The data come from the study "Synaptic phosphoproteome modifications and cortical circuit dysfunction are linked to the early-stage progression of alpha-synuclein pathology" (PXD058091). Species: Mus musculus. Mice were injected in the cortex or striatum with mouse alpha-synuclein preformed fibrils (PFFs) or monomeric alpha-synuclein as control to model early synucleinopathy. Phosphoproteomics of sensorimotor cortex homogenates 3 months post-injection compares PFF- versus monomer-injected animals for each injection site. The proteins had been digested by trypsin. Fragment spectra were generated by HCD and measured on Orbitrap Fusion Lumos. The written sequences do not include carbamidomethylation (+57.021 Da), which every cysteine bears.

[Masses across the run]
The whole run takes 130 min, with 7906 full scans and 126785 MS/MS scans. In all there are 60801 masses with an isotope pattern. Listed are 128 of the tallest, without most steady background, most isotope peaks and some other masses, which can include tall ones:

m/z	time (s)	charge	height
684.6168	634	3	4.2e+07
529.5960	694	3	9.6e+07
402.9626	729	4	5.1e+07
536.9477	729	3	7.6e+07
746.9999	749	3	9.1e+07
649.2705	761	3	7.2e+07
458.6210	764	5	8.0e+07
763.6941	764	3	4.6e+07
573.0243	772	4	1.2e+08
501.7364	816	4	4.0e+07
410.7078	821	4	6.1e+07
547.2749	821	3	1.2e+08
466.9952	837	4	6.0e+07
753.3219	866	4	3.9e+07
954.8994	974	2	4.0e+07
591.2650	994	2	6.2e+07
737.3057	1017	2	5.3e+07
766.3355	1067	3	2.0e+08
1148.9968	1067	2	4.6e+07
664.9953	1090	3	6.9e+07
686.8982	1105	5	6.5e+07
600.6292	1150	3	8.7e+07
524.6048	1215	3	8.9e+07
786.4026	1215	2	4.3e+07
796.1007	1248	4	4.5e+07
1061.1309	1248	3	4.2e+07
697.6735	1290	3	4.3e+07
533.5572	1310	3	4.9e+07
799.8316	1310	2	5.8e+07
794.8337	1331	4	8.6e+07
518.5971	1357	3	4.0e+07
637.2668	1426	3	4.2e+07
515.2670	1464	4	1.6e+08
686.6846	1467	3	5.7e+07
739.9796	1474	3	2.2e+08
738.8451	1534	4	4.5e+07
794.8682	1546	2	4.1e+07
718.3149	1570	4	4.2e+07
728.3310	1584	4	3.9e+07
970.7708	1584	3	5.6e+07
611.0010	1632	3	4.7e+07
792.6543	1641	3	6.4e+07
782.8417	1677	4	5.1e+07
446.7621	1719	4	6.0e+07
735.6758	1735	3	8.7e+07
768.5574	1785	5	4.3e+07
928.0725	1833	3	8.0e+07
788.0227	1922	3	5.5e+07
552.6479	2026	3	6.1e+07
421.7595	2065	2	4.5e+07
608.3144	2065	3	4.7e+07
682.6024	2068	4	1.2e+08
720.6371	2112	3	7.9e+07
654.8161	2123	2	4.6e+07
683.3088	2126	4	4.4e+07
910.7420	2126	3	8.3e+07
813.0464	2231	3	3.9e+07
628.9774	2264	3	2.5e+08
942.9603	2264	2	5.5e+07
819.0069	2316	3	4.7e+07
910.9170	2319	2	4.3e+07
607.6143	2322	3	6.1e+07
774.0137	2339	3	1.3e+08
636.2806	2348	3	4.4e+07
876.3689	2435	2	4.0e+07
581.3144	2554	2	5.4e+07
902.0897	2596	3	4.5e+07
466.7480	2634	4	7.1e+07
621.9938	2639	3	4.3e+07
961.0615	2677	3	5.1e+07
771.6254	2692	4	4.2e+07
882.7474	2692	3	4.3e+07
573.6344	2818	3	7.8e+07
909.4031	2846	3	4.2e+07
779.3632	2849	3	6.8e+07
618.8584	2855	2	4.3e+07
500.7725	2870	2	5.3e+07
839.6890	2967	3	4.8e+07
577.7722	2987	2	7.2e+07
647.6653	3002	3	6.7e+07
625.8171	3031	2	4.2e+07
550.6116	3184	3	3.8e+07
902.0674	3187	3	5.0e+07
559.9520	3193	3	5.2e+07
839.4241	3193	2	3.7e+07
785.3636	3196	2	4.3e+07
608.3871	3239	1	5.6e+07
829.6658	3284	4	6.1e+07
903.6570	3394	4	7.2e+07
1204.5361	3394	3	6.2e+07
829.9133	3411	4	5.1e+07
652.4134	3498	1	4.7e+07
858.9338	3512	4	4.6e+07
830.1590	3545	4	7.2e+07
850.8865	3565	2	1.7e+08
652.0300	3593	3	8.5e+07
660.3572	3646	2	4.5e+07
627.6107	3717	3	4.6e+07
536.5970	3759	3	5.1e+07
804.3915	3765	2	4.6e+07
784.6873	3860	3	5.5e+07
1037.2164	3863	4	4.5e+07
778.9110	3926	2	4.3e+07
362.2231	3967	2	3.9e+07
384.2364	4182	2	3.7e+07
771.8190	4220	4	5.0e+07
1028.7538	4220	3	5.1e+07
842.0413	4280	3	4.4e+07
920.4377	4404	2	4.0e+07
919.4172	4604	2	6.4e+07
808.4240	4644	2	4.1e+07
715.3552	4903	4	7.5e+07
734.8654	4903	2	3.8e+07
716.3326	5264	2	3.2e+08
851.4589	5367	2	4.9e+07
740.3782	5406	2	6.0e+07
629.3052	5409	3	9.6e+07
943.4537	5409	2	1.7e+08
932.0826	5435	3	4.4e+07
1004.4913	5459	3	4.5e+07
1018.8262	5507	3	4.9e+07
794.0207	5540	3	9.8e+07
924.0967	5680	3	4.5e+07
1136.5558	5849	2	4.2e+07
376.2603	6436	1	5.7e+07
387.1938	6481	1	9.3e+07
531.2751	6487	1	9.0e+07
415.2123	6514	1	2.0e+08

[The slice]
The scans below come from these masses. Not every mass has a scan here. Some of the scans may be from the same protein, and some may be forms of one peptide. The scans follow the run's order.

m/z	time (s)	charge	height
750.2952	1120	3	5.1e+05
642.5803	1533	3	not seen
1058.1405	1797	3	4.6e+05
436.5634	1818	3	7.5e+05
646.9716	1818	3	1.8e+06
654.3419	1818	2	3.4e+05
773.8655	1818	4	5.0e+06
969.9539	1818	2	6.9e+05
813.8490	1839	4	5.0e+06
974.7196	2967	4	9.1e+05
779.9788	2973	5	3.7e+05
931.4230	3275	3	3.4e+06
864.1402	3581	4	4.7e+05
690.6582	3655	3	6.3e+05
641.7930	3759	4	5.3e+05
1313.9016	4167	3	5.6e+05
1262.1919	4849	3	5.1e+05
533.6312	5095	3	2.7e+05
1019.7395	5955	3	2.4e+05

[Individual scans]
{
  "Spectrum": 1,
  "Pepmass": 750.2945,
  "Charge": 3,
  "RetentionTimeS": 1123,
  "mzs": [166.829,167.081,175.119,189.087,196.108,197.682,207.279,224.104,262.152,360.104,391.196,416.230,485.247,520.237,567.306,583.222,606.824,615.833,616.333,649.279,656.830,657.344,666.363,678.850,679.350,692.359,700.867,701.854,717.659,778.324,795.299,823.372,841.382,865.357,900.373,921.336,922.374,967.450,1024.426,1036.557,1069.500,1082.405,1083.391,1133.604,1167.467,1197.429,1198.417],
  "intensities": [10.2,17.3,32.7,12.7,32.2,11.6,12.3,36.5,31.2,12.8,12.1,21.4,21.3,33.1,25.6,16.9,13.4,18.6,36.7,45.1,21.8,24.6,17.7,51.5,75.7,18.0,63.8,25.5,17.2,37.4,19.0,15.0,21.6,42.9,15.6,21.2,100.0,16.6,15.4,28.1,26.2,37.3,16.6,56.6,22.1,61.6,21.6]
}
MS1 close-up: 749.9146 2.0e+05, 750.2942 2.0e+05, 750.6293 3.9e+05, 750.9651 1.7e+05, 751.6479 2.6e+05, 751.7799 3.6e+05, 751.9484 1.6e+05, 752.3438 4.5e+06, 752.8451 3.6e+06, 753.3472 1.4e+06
Peaks accounted for:
175.119	y1
262.152	y2
391.196	y3
520.237	y4
649.279	y5
778.324	y6
865.357	y7
922.374	y8
1082.405	y9
1197.429	y10
416.230	b4
583.222	b5
795.299	b7
1167.467	b11
485.247	b5-H3PO4
841.382	b9-H3PO4
921.336	b9-H2O
1069.500	b11-H3PO4
Peptide candidates:
#1 SATRS[Phospho]PDSGLDCGSEEEESR | 0.75
#2 S[Phospho]ATRSPDSGLDCGSEEEESR | 0.15
#3 SAT[Phospho]RSPDSGLDCGSEEEESR | 0.10

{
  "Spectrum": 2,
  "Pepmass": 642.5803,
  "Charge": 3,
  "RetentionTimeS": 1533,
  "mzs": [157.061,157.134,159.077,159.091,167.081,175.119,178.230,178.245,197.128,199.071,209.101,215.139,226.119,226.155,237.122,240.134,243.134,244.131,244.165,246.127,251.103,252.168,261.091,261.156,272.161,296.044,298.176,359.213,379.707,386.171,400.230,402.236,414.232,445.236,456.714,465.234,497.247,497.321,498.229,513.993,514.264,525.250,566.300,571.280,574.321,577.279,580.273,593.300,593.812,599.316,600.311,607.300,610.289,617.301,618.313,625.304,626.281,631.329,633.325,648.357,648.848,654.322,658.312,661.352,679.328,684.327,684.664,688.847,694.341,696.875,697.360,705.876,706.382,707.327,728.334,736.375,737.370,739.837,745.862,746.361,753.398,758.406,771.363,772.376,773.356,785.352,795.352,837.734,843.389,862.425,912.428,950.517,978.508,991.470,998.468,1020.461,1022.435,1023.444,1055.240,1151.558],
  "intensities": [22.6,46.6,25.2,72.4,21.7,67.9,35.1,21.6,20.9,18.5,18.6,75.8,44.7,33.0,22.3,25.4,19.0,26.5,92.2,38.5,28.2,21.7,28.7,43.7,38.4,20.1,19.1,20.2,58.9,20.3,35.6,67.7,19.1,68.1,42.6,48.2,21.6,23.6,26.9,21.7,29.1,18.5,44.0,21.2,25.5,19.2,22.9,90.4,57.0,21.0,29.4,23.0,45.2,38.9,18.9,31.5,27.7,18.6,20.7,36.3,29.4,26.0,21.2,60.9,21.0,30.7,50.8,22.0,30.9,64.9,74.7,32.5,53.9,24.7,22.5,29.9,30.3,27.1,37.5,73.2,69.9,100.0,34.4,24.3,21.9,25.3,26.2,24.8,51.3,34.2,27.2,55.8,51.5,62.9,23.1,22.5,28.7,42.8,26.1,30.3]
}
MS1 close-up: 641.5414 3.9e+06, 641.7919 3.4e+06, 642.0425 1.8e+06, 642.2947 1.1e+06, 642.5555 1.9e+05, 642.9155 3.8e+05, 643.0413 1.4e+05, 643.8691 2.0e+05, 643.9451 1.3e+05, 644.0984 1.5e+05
Peaks accounted for:
244.165	y2
574.321	y5
661.352	y6
758.406	y7
379.707	y7^2
1055.240	b8
226.155	y2-H2O
386.171	b4-H3PO4
Peptide candidates:
#1 T[Phospho]QSSS[Phospho]CEDLPSTTQPK | 0.45
#2 T[Phospho]QSS[Phospho]SCEDLPSTTQPK | 0.20
#3 T[Phospho]QS[Phospho]SSCEDLPSTTQPK | 0.10
#4 TQS[Phospho]SS[Phospho]CEDLPSTTQPK | 0.05

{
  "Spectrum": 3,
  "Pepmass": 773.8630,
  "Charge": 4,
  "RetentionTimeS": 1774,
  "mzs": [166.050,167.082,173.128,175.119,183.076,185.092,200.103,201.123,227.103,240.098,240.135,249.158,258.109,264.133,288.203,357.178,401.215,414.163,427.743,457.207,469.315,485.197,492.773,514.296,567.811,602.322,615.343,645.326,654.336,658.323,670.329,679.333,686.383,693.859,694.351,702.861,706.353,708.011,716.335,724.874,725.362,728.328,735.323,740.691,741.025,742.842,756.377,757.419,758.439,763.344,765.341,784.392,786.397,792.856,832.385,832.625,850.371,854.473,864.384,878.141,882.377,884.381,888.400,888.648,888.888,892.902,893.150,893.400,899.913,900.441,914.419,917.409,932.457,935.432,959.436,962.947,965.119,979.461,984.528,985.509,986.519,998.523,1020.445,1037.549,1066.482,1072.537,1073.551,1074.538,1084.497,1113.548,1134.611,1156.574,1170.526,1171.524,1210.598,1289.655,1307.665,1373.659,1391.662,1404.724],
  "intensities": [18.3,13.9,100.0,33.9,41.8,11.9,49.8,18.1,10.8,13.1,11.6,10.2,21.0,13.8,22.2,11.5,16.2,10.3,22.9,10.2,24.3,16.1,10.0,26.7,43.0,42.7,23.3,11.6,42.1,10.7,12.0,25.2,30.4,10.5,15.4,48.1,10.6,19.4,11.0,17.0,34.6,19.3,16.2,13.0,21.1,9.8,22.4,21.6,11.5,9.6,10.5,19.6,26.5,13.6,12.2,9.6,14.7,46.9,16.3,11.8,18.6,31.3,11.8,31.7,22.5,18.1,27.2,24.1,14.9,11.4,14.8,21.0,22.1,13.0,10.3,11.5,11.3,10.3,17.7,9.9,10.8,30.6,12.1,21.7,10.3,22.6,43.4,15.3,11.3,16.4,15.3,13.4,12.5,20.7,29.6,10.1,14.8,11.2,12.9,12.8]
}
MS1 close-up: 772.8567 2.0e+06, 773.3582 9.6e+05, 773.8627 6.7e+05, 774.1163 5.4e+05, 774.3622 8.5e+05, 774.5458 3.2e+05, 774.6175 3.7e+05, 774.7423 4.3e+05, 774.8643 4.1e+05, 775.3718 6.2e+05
Peaks accounted for:
175.119	y1
288.203	y2
514.296	y4
615.343	y5
686.383	y6
757.419	y7
854.473	y8
427.743	y8^2
998.523	y10
1113.548	y11
1210.598	y12
1307.665	y13
654.336	y13^2
1404.724	y14
702.861	y14^2
965.119	y28^3
200.103	b2
893.400	b17^2
1289.655	y13-H2O
645.326	y13-H2O^2
693.859	y14-H2O^2
694.351	y14-NH3^2
786.397	y16-NH3^2
183.076	b2-NH3
763.344	b8-H2O
884.381	b17-H2O^2
240.135	internal PAA
414.163	internal PSDN
485.197	internal PSDNA
Peptide candidates:
#1 AQPSDNAPEKGNKS[Phospho]PSPPPDGSPAATPEIR | 0.55
#2 AQPSDNAPEKGNKSPS[Phospho]PPPDGSPAATPEIR | 0.20
#3 AQPS[Phospho]DNAPEKGNKSPSPPPDGSPAATPEIR | 0.15

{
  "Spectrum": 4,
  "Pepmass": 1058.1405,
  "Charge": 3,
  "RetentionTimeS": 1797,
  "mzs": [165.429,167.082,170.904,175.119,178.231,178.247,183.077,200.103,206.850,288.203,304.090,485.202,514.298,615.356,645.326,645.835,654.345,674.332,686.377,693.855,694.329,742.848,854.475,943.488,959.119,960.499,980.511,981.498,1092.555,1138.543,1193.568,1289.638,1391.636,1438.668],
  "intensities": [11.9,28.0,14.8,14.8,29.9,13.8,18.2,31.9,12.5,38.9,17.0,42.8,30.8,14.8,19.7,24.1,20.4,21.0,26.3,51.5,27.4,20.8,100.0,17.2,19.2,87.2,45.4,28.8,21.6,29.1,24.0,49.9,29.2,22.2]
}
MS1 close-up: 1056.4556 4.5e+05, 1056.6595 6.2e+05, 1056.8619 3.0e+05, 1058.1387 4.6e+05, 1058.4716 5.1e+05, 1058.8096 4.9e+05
Peaks accounted for:
175.119	y1
288.203	y2
514.298	y4
615.356	y5
686.377	y6
854.475	y8
694.329	y13^2
742.848	y14^2
200.103	b2
980.511	y10-H3PO4
1289.638	y13-H3PO4
645.326	y13-H3PO4^2
693.855	y14-H3PO4^2
183.077	b2-NH3
485.202	internal PSDNA
Peptide candidates:
#1 AQPSDNAPEKGNKS[Phospho]PSPPPDGS[Phospho]PAATPEIR | 0.45
#2 AQPSDNAPEKGNKSPS[Phospho]PPPDGS[Phospho]PAATPEIR | 0.35
#3 AQPS[Phospho]DNAPEKGNKSPSPPPDGS[Phospho]PAATPEIR | 0.10

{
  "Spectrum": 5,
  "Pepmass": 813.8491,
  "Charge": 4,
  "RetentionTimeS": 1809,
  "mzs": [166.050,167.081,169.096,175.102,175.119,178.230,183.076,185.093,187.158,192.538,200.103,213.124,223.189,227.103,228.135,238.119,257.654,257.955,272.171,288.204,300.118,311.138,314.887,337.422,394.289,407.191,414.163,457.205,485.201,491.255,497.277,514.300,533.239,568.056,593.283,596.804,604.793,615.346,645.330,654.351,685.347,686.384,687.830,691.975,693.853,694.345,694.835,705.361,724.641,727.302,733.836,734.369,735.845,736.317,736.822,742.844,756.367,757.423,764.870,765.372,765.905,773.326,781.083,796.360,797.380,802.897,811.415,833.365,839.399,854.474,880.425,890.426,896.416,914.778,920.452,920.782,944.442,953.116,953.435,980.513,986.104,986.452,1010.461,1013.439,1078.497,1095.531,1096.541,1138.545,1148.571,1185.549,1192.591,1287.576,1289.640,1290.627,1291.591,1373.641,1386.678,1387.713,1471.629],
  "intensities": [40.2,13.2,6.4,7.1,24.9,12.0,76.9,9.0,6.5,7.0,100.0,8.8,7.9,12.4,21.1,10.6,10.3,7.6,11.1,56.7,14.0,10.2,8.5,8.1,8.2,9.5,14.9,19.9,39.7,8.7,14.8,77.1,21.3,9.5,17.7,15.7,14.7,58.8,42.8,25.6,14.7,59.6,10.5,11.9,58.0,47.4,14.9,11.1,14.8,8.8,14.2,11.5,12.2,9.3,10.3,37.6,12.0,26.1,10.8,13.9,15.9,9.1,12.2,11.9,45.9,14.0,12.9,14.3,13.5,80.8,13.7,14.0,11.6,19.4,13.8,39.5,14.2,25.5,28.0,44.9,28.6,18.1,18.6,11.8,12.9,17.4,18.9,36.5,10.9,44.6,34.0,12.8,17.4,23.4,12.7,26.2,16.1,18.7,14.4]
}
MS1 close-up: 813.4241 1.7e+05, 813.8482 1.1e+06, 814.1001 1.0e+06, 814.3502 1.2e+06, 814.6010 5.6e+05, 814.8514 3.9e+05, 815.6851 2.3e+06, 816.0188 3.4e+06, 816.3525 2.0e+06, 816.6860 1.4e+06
Peaks accounted for:
175.119	y1
288.204	y2
514.300	y4
257.654	y4^2
615.346	y5
686.384	y6
757.423	y7
854.474	y8
1078.497	y10
742.844	y14^2
200.103	b2
497.277	y4-NH3
980.513	y10-H3PO4
1192.591	y12-H3PO4
596.804	y12-H3PO4^2
1289.640	y13-H3PO4
645.330	y13-H3PO4^2
693.853	y14-H3PO4^2
733.836	y14-H2O^2
183.076	b2-NH3
167.081	internal PS-H2O
169.096	internal AP
185.093	internal PS
227.103	internal PE
300.118	internal PSD
407.191	internal PPPD
414.163	internal PSDN
485.201	internal PSDNA
Peptide candidates:
#1 AQPSDNAPEKGNKS[Phospho]PS[Phospho]PPPDGS[Phospho]PAATPEIR | 0.55
#2 AQPS[Phospho]DNAPEKGNKS[Phospho]PSPPPDGS[Phospho]PAATPEIR | 0.15
#3 AQPS[Phospho]DNAPEKGNKSPS[Phospho]PPPDGS[Phospho]PAATPEIR | 0.10

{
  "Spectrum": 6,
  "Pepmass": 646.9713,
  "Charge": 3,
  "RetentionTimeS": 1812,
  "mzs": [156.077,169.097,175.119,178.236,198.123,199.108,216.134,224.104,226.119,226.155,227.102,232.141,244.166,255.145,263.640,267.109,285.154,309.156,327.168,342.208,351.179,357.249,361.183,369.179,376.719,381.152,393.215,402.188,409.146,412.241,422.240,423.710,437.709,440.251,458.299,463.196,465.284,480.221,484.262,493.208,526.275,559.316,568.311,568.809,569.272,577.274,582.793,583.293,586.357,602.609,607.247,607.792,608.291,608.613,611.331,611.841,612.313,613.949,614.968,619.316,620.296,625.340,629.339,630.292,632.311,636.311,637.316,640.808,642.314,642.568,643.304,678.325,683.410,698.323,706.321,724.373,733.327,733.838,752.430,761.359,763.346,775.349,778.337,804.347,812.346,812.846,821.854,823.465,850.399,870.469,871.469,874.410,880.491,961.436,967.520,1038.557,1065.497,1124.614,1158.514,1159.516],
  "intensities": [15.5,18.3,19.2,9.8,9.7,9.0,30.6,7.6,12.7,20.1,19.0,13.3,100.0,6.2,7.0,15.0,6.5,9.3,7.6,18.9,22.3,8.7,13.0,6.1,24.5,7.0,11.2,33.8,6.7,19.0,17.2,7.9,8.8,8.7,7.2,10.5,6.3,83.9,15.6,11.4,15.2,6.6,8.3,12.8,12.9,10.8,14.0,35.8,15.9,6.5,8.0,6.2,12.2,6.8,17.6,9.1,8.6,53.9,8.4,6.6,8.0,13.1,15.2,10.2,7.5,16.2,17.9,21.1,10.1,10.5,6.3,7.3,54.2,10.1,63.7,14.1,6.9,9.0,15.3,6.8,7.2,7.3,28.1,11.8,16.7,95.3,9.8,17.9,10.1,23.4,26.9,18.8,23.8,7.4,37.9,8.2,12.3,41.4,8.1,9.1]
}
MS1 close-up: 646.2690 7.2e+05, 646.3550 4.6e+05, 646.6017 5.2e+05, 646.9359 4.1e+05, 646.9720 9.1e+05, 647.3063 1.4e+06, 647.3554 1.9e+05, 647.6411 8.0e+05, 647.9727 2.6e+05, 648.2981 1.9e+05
Peaks accounted for:
244.166	y2
357.249	y3
458.299	y4
586.357	y6
683.410	y7
342.208	y7^2
850.399	y8
1065.497	y11
613.949	y18^3
351.179	b3
480.221	b4
577.274	b5
706.321	b6
402.188	b7^2
874.410	b8
437.709	b8^2
961.436	b9
226.155	y2-H2O
752.430	y8-H3PO4
376.719	y8-H3PO4^2
823.465	y9-H3PO4
412.241	y9-H3PO4^2
880.491	y10-H3PO4
967.520	y11-H3PO4
484.262	y11-H3PO4^2
1038.557	y12-H3PO4
568.311	y13-H3PO4^2
608.291	y13-H2O^2
463.196	b4-NH3
1158.514	b12-H3PO4
678.325	a6
226.119	internal PGA
327.168	internal PGAT
381.152	internal NHE
440.251	internal PGATI
493.208	internal HEPE
1159.516	b12-H3PO4 iso1
Peptide candidates:
#1 VNHEPEPASGAS[Phospho]PGATIPK | 0.99

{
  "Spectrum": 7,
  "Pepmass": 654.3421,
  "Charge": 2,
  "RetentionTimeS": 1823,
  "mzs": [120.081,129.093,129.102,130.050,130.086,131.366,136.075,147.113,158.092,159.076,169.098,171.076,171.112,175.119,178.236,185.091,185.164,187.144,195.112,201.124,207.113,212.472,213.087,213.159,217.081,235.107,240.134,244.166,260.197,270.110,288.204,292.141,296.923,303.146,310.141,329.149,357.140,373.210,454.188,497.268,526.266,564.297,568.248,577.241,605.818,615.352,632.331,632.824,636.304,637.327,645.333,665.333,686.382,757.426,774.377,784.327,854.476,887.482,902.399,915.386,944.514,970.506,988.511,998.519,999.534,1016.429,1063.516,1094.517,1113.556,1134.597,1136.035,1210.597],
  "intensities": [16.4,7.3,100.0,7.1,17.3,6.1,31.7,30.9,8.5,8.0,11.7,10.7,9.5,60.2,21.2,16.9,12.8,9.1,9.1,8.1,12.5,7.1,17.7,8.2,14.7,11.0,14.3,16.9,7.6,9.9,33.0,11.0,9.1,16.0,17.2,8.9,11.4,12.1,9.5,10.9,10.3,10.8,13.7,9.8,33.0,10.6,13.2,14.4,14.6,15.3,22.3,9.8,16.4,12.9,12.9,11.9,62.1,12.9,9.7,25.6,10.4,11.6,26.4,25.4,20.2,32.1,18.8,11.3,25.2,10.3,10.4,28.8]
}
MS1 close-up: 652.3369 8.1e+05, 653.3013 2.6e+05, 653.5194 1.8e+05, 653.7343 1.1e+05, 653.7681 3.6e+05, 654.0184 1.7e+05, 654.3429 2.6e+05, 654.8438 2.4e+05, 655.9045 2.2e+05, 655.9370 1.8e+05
Peaks accounted for:
175.119	y1
288.204	y2
615.352	y5
686.382	y6
757.426	y7
854.476	y8
998.519	y10
1113.556	y11
1210.597	y12
605.818	y12^2
195.112	b2
310.141	b3
454.188	b5
158.092	y1-NH3
497.268	y4-NH3
645.333	prec-H2O^2
240.134	internal PAA
270.110	internal PDG
357.140	internal PDGS
Peptide candidates:
#1 PPDGSPAATPEIR | 0.90

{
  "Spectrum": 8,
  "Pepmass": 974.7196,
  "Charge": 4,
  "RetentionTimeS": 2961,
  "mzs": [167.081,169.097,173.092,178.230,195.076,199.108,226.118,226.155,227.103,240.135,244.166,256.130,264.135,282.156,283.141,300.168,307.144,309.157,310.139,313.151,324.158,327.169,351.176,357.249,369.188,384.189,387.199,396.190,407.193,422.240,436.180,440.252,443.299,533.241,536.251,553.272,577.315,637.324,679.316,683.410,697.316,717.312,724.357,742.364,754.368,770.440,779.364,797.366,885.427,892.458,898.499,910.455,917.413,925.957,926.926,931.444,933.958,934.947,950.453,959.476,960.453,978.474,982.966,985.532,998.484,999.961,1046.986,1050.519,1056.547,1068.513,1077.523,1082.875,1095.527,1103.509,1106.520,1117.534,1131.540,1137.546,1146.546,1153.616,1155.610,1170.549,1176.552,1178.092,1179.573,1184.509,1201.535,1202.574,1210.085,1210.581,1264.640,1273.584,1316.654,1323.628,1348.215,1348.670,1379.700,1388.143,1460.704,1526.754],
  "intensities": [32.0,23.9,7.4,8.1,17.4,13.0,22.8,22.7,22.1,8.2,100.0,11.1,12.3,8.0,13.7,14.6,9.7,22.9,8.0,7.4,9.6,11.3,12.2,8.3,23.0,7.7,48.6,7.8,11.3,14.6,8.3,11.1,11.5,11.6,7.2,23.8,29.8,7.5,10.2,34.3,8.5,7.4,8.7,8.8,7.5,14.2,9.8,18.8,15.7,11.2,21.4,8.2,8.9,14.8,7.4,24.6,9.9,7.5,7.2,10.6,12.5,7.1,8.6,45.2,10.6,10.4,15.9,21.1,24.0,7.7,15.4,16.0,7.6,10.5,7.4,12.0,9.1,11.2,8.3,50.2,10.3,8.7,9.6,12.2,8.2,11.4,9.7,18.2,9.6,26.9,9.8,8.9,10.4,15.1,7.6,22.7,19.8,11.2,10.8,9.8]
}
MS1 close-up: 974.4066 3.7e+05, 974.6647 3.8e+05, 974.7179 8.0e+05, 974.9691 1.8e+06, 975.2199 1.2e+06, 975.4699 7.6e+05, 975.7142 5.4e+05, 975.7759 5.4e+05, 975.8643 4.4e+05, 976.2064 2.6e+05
Compared with scan 6, this peptide measures about 1956.96 Da heavier. Recurring here: scan 6's y2, y3 and y7.
Peaks accounted for:
244.166	y2
357.249	y3
683.410	y7
770.440	y8
898.499	y10
985.532	y11
1153.616	y13
577.315	y13^2
1379.700	y15
1178.092	y23^2
1170.549	y35^3
300.168	b3
387.199	b4
1068.513	b21^2
226.155	y2-H2O
1264.640	y14-H2O
1056.547	y21-NH3^2
282.156	b3-H2O
283.141	b3-NH3
369.188	b4-H2O
553.272	b6-H3PO4
959.476	b10-H3PO4
1103.509	b12-H3PO4
1210.085	b24-H3PO4^2
226.118	internal PGA
240.135	internal PAA
256.130	internal SPA
310.139	internal PPD
313.151	internal GSPA
324.158	internal PEP
327.169	internal SPAA
384.189	internal PASGA
407.193	internal PPPD
440.252	internal PGATI
1210.581	b24-H3PO4^2 iso1
Peptide candidates:
#1 GNKSPS[Phospho]PPPDGSPAATPEIRVN[Deamidated]HEPEPASGASPGATIPK | 0.90

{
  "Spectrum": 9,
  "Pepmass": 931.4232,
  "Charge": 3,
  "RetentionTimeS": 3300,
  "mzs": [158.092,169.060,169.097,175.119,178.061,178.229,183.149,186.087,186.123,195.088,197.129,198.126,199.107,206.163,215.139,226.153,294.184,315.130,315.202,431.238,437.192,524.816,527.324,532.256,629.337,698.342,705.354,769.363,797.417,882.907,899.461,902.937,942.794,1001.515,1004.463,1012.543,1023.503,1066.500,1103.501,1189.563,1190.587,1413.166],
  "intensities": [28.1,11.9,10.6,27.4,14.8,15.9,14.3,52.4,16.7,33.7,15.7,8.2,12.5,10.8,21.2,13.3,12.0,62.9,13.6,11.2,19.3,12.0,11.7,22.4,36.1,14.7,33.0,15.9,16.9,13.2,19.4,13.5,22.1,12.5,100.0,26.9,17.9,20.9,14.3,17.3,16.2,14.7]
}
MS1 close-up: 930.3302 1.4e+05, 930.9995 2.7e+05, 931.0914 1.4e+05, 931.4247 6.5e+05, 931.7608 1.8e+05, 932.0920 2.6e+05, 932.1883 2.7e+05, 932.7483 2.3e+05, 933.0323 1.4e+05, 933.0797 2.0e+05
Peaks accounted for:
175.119	y1
431.238	y5
629.337	y7
1023.503	y10
195.088	b2
437.192	b5
158.092	y1-NH3
1012.543	y11-H3PO4
315.202	internal SKV
Peptide candidates:
#1 GHAGNPCDPTDEGIFISKVS[Phospho]PTGAAGR as its M+1 isotope | 0.90

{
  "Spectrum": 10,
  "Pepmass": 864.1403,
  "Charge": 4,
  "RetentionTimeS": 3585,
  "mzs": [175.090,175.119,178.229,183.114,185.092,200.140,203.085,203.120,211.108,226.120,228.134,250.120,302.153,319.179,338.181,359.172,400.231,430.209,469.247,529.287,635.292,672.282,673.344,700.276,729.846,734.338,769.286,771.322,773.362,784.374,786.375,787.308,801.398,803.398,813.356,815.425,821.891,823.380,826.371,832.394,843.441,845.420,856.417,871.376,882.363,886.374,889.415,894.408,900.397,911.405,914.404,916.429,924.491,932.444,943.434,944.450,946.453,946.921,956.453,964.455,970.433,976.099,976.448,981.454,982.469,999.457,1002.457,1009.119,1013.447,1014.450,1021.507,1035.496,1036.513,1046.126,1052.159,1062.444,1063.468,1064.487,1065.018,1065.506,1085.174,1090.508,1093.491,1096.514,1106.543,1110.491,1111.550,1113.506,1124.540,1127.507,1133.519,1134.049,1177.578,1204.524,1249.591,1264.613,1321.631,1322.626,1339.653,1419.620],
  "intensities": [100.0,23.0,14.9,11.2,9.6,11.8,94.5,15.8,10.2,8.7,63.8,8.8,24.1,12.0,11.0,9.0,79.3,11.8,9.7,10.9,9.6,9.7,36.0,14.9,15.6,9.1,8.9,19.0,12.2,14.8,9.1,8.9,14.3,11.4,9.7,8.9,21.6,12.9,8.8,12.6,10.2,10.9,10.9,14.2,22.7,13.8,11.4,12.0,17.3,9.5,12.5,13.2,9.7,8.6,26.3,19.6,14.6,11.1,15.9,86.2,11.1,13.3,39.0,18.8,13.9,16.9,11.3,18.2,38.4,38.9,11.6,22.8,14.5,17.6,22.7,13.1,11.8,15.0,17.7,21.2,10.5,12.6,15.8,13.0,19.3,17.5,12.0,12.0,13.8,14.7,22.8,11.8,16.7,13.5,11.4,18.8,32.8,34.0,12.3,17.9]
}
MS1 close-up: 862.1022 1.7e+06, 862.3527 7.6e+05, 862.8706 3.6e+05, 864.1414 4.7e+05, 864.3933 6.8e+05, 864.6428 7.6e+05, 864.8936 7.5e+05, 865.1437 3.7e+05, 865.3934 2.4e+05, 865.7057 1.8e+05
Peaks accounted for:
175.119	y1
400.231	y3
771.322	y6
1062.444	y8
1204.524	y10
1419.620	y13
914.404	y17^2
1013.447	y19^2
1113.506	y21^2
203.085	b2
302.153	b3
430.209	b4
529.287	b5
469.247	y4-H3PO4
673.344	y6-H3PO4
801.398	y7-H3PO4
882.363	y7-NH3
964.455	y8-H3PO4
1035.496	y9-H3PO4
1106.543	y10-H3PO4
1177.578	y11-H3PO4
1264.613	y12-H3PO4
1321.631	y13-H3PO4
729.846	y14-H3PO4^2
773.362	y15-H3PO4^2
813.356	y15-H2O^2
821.891	y16-H3PO4^2
943.434	b9-NH3
175.090	a2
185.092	internal SP
200.140	internal VQ-CO
226.120	internal PQ
228.134	internal VQ
338.181	internal HSI
1322.626	y13-H3PO4 iso1
Peptide candidates:
#1 AMVQVSDQTMHSIPTSPSHGSAAAYQGFS[Phospho]PQR | 0.99

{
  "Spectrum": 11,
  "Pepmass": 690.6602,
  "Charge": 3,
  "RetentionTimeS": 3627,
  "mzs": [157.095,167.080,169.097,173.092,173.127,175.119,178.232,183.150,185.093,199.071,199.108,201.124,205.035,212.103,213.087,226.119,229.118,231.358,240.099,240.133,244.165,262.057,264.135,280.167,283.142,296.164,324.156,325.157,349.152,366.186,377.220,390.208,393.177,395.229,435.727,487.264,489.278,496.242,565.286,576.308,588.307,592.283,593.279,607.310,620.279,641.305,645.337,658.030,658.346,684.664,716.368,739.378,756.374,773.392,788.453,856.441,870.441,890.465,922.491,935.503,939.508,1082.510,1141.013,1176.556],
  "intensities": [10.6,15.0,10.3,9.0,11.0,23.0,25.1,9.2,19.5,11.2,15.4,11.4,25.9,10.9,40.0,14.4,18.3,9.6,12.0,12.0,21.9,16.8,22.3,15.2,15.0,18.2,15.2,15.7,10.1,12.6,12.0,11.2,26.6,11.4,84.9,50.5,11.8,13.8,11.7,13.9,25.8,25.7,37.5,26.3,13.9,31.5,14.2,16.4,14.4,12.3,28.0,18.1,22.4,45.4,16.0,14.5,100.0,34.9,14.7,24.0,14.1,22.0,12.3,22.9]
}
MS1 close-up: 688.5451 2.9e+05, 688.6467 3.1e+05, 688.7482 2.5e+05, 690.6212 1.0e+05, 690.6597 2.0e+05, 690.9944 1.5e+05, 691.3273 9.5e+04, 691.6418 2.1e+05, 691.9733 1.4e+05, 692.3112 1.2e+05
Peaks accounted for:
175.119	y1
390.208	y4
487.264	y5
588.307	y6
716.368	y8
773.392	y9
870.441	y10
435.727	y10^2
1082.510	y12
756.374	y9-NH3
199.071	b2-H2O
496.242	b5-H3PO4
890.465	b9-H3PO4
684.664	prec-H2O^3
212.103	internal PGG
283.142	internal PGGA
395.229	internal PPTV
607.310	internal PPTVPD
Peptide candidates:
#1 ESPLS[Phospho]PPTVPDPGGATPGSAR | 0.45
#2 ES[Phospho]PLSPPTVPDPGGATPGSAR | 0.35
#3 ESPLSPPT[Phospho]VPDPGGATPGSAR | 0.05

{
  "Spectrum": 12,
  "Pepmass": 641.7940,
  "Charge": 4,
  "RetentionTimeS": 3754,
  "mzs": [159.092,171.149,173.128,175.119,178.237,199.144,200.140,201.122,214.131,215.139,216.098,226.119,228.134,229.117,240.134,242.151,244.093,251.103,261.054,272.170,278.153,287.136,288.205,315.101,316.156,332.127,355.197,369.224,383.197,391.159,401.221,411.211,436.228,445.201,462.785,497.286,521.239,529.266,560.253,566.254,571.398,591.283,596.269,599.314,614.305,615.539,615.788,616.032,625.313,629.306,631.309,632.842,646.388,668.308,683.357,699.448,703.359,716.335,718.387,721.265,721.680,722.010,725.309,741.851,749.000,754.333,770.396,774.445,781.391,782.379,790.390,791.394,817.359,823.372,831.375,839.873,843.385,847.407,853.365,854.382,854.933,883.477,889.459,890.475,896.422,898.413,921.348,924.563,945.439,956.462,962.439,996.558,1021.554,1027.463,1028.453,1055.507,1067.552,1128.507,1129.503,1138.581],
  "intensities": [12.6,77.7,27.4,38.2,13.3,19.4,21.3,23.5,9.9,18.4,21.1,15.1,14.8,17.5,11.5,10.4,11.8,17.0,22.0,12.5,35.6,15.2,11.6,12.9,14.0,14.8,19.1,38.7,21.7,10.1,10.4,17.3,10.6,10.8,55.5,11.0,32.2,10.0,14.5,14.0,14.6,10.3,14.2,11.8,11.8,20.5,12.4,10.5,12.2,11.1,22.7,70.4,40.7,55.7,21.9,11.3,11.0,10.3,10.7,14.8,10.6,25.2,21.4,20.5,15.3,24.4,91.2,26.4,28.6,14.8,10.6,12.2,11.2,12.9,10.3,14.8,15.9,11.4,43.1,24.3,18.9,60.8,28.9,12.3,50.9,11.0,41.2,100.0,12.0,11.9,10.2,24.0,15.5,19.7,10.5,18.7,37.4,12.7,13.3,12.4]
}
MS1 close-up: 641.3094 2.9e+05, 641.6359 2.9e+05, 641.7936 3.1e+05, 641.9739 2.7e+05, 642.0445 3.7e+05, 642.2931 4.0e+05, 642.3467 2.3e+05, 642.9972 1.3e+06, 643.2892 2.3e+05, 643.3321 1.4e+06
Peaks accounted for: -
Peptide candidates: no confident match
Part of the spectrum fits: QSALISWQPPR (2+), giving y1 175.119, b2 216.098, y2 272.170, b3 287.136, y3 369.224, y4 497.286, y6 770.396, y7 883.477, y8 996.558

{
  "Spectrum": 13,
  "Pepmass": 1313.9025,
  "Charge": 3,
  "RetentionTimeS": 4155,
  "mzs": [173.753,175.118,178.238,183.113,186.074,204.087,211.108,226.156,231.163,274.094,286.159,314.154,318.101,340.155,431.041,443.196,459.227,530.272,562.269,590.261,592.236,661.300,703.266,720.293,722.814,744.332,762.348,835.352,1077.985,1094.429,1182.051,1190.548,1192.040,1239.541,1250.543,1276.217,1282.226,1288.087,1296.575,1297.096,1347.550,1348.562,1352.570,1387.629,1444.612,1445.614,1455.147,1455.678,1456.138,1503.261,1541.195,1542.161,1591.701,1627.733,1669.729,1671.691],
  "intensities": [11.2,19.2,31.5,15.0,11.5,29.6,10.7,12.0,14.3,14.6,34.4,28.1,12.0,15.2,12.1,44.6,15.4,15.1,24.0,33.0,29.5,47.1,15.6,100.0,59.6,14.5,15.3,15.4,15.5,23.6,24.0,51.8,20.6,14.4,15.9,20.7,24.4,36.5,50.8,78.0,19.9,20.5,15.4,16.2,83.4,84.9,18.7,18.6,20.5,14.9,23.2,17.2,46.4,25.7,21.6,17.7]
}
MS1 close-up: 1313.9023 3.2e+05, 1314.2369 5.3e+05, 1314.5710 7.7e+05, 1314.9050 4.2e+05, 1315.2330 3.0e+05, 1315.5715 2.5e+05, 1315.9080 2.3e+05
Peaks accounted for:
175.118	y1
592.236	y4
720.293	y5
1094.429	y8
1347.550	y11
1444.612	y12
722.814	y12^2
1669.729	y14
1190.548	y22^2
1296.575	y24^2
703.266	y5-NH3
1182.051	y22-NH3^2
314.154	b3-H2O
443.196	b4-H2O
590.261	b5-H2O
661.300	b6-H2O
762.348	b7-H3PO4
1250.543	b12-H3PO4
1239.541	b24-H2O^2
1288.087	b25-H2O^2
226.156	internal PK
1348.562	y11 iso1
1445.614	y12 iso1
Peptide candidates:
#1 MSLEFAT[Phospho]GDSTQPN[Deamidated]GGLSHTGTPKPPGVQMDQPCCR | 0.55
#2 MS[Phospho]LEFATGDSTQPNGGLSHTGTPKPPGVQMDQPCCR as its M+1 isotope | 0.30

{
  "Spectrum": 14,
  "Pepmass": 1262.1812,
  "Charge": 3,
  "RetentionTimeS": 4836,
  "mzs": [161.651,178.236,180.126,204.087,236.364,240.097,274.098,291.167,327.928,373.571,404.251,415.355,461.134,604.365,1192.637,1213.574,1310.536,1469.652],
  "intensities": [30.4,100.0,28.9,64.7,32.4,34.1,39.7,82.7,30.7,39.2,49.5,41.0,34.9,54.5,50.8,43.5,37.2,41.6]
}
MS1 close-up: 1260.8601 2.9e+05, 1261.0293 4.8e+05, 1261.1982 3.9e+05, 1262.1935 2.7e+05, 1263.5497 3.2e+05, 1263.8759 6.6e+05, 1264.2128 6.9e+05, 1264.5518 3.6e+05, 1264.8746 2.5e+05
Peaks accounted for:
291.167	y3
404.251	y4
604.365	y6
1192.637	y12
Peptide candidates:
#1 SADECDGGST[Phospho]PRPPEDS[Phospho]LSGDSDVDTASTISLLSGK as its M+1 isotope | 0.05
#2 SADECDGGST[Phospho]PRPPEDSLS[Phospho]GDSDVDTASTISLLSGK as its M+1 isotope | 0.05
#3 SADECDGGST[Phospho]PRPPEDSLSGDS[Phospho]DVDTASTISLLSGK as its M+1 isotope | 0.05
#4 SADECDGGS[Phospho]T[Phospho]PRPPEDSLSGDSDVDTASTISLLSGK as its M+1 isotope | 0.05

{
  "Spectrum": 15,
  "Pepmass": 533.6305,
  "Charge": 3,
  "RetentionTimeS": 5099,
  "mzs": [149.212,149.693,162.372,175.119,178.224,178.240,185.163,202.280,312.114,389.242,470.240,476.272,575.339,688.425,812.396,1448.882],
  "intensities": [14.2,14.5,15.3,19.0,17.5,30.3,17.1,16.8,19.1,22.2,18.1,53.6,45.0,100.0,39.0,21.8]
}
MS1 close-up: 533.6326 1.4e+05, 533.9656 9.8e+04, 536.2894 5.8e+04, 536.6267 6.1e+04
Peaks accounted for:
389.242	y3
476.272	y4
575.339	y5
688.425	y6
470.240	b4
812.396	b7
Peptide candidates:
#1 LNQNLNDVLVSLEK | 0.90

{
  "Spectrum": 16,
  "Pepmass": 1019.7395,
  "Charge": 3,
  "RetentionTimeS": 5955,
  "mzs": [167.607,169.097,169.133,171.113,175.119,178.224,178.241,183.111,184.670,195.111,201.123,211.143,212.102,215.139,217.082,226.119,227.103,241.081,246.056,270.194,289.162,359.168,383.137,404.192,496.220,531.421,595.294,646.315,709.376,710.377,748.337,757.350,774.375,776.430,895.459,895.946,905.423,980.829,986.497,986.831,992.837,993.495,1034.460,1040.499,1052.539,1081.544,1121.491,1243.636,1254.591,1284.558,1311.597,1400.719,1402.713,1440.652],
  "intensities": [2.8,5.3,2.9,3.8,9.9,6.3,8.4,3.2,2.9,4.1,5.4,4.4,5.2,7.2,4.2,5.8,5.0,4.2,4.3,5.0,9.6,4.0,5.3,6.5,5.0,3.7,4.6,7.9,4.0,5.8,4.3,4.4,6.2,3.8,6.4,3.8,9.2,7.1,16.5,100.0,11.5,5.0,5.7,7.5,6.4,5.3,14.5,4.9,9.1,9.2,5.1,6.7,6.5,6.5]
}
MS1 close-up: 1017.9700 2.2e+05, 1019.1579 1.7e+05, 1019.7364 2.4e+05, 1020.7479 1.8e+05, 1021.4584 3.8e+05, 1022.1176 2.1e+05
Peaks accounted for:
175.119	y1
289.162	y3
404.192	y4
646.315	y6
774.375	y7
905.423	y8
1034.460	y9
1121.491	y10
1284.558	y11
757.350	y7-NH3
Peptide candidates:
#1 GSDLS[Phospho]DIMEEDEEELYSEMQLEDGGR as its M+1 isotope | 0.55
#2 GS[Phospho]DLSDIMEEDEEELYSEMQLEDGGR as its M+1 isotope | 0.35

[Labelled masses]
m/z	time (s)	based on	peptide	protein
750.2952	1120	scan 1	SATRS[Phospho]PDSGLDCGSEEEESR (site uncertain)	Rimbp2
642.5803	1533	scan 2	T[Phospho]QSSS[Phospho]CEDLPSTTQPK (site uncertain)	a variant or close relative of Cask
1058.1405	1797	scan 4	AQPSDNAPEKGNKS[Phospho]PSPPPDGS[Phospho]PAATPEIR (site uncertain)	Bin1
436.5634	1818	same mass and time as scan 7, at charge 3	PPDGSPAATPEIR	Bin1
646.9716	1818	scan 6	VNHEPEPASGAS[Phospho]PGATIPK	Bin1
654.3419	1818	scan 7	PPDGSPAATPEIR	Bin1
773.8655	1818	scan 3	AQPSDNAPEKGNKS[Phospho]PSPPPDGSPAATPEIR (site uncertain)	Bin1
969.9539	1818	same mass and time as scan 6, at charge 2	VNHEPEPASGAS[Phospho]PGATIPK	Bin1
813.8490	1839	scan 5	AQPSDNAPEKGNKS[Phospho]PS[Phospho]PPPDGS[Phospho]PAATPEIR (site uncertain)	Bin1
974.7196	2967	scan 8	GNKSPS[Phospho]PPPDGSPAATPEIRVN[Deamidated]HEPEPASGASPGATIPK	Bin1
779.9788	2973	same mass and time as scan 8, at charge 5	GNKSPS[Phospho]PPPDGSPAATPEIRVN[Deamidated]HEPEPASGASPGATIPK	Bin1
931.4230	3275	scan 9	GHAGNPCDPTDEGIFISKVS[Phospho]PTGAAGR as its M+1 isotope	Scrib
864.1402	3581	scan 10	AMVQVSDQTMHSIPTSPSHGSAAAYQGFS[Phospho]PQR	Plekha5
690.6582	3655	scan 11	ESPLS[Phospho]PPTVPDPGGATPGSAR (site uncertain)	Cep170b
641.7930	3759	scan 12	not assigned	-
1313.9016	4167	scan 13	MSLEFAT[Phospho]GDSTQPN[Deamidated]GGLSHTGTPKPPGVQMDQPCCR (modification uncertain)	Sh3gl2
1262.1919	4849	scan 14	SADECDGGST[Phospho]PRPPEDS[Phospho]LSGDSDVDTASTISLLSGK as its M+1 isotope (only a guess)	Cep170b, if the peptide is right
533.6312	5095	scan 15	LNQNLNDVLVSLEK	Bin1
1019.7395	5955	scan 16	GSDLS[Phospho]DIMEEDEEELYSEMQLEDGGR as its M+1 isotope (site uncertain)	Rimbp2

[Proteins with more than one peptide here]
- Scans 1 and 16: 2 peptides of RIMS-binding protein 2 (Rimbp2, A0A571BDA2). These scans cover residues 748-773 and 891-910 of its 1291 residues.
- Scans 3, 4, 5, 6, 7, 8 and 15: 5 peptides of Myc box-dependent-interacting protein 1 (Bin1, O08539). These scans cover residues 259-272 and 283-331 of its 588 residues.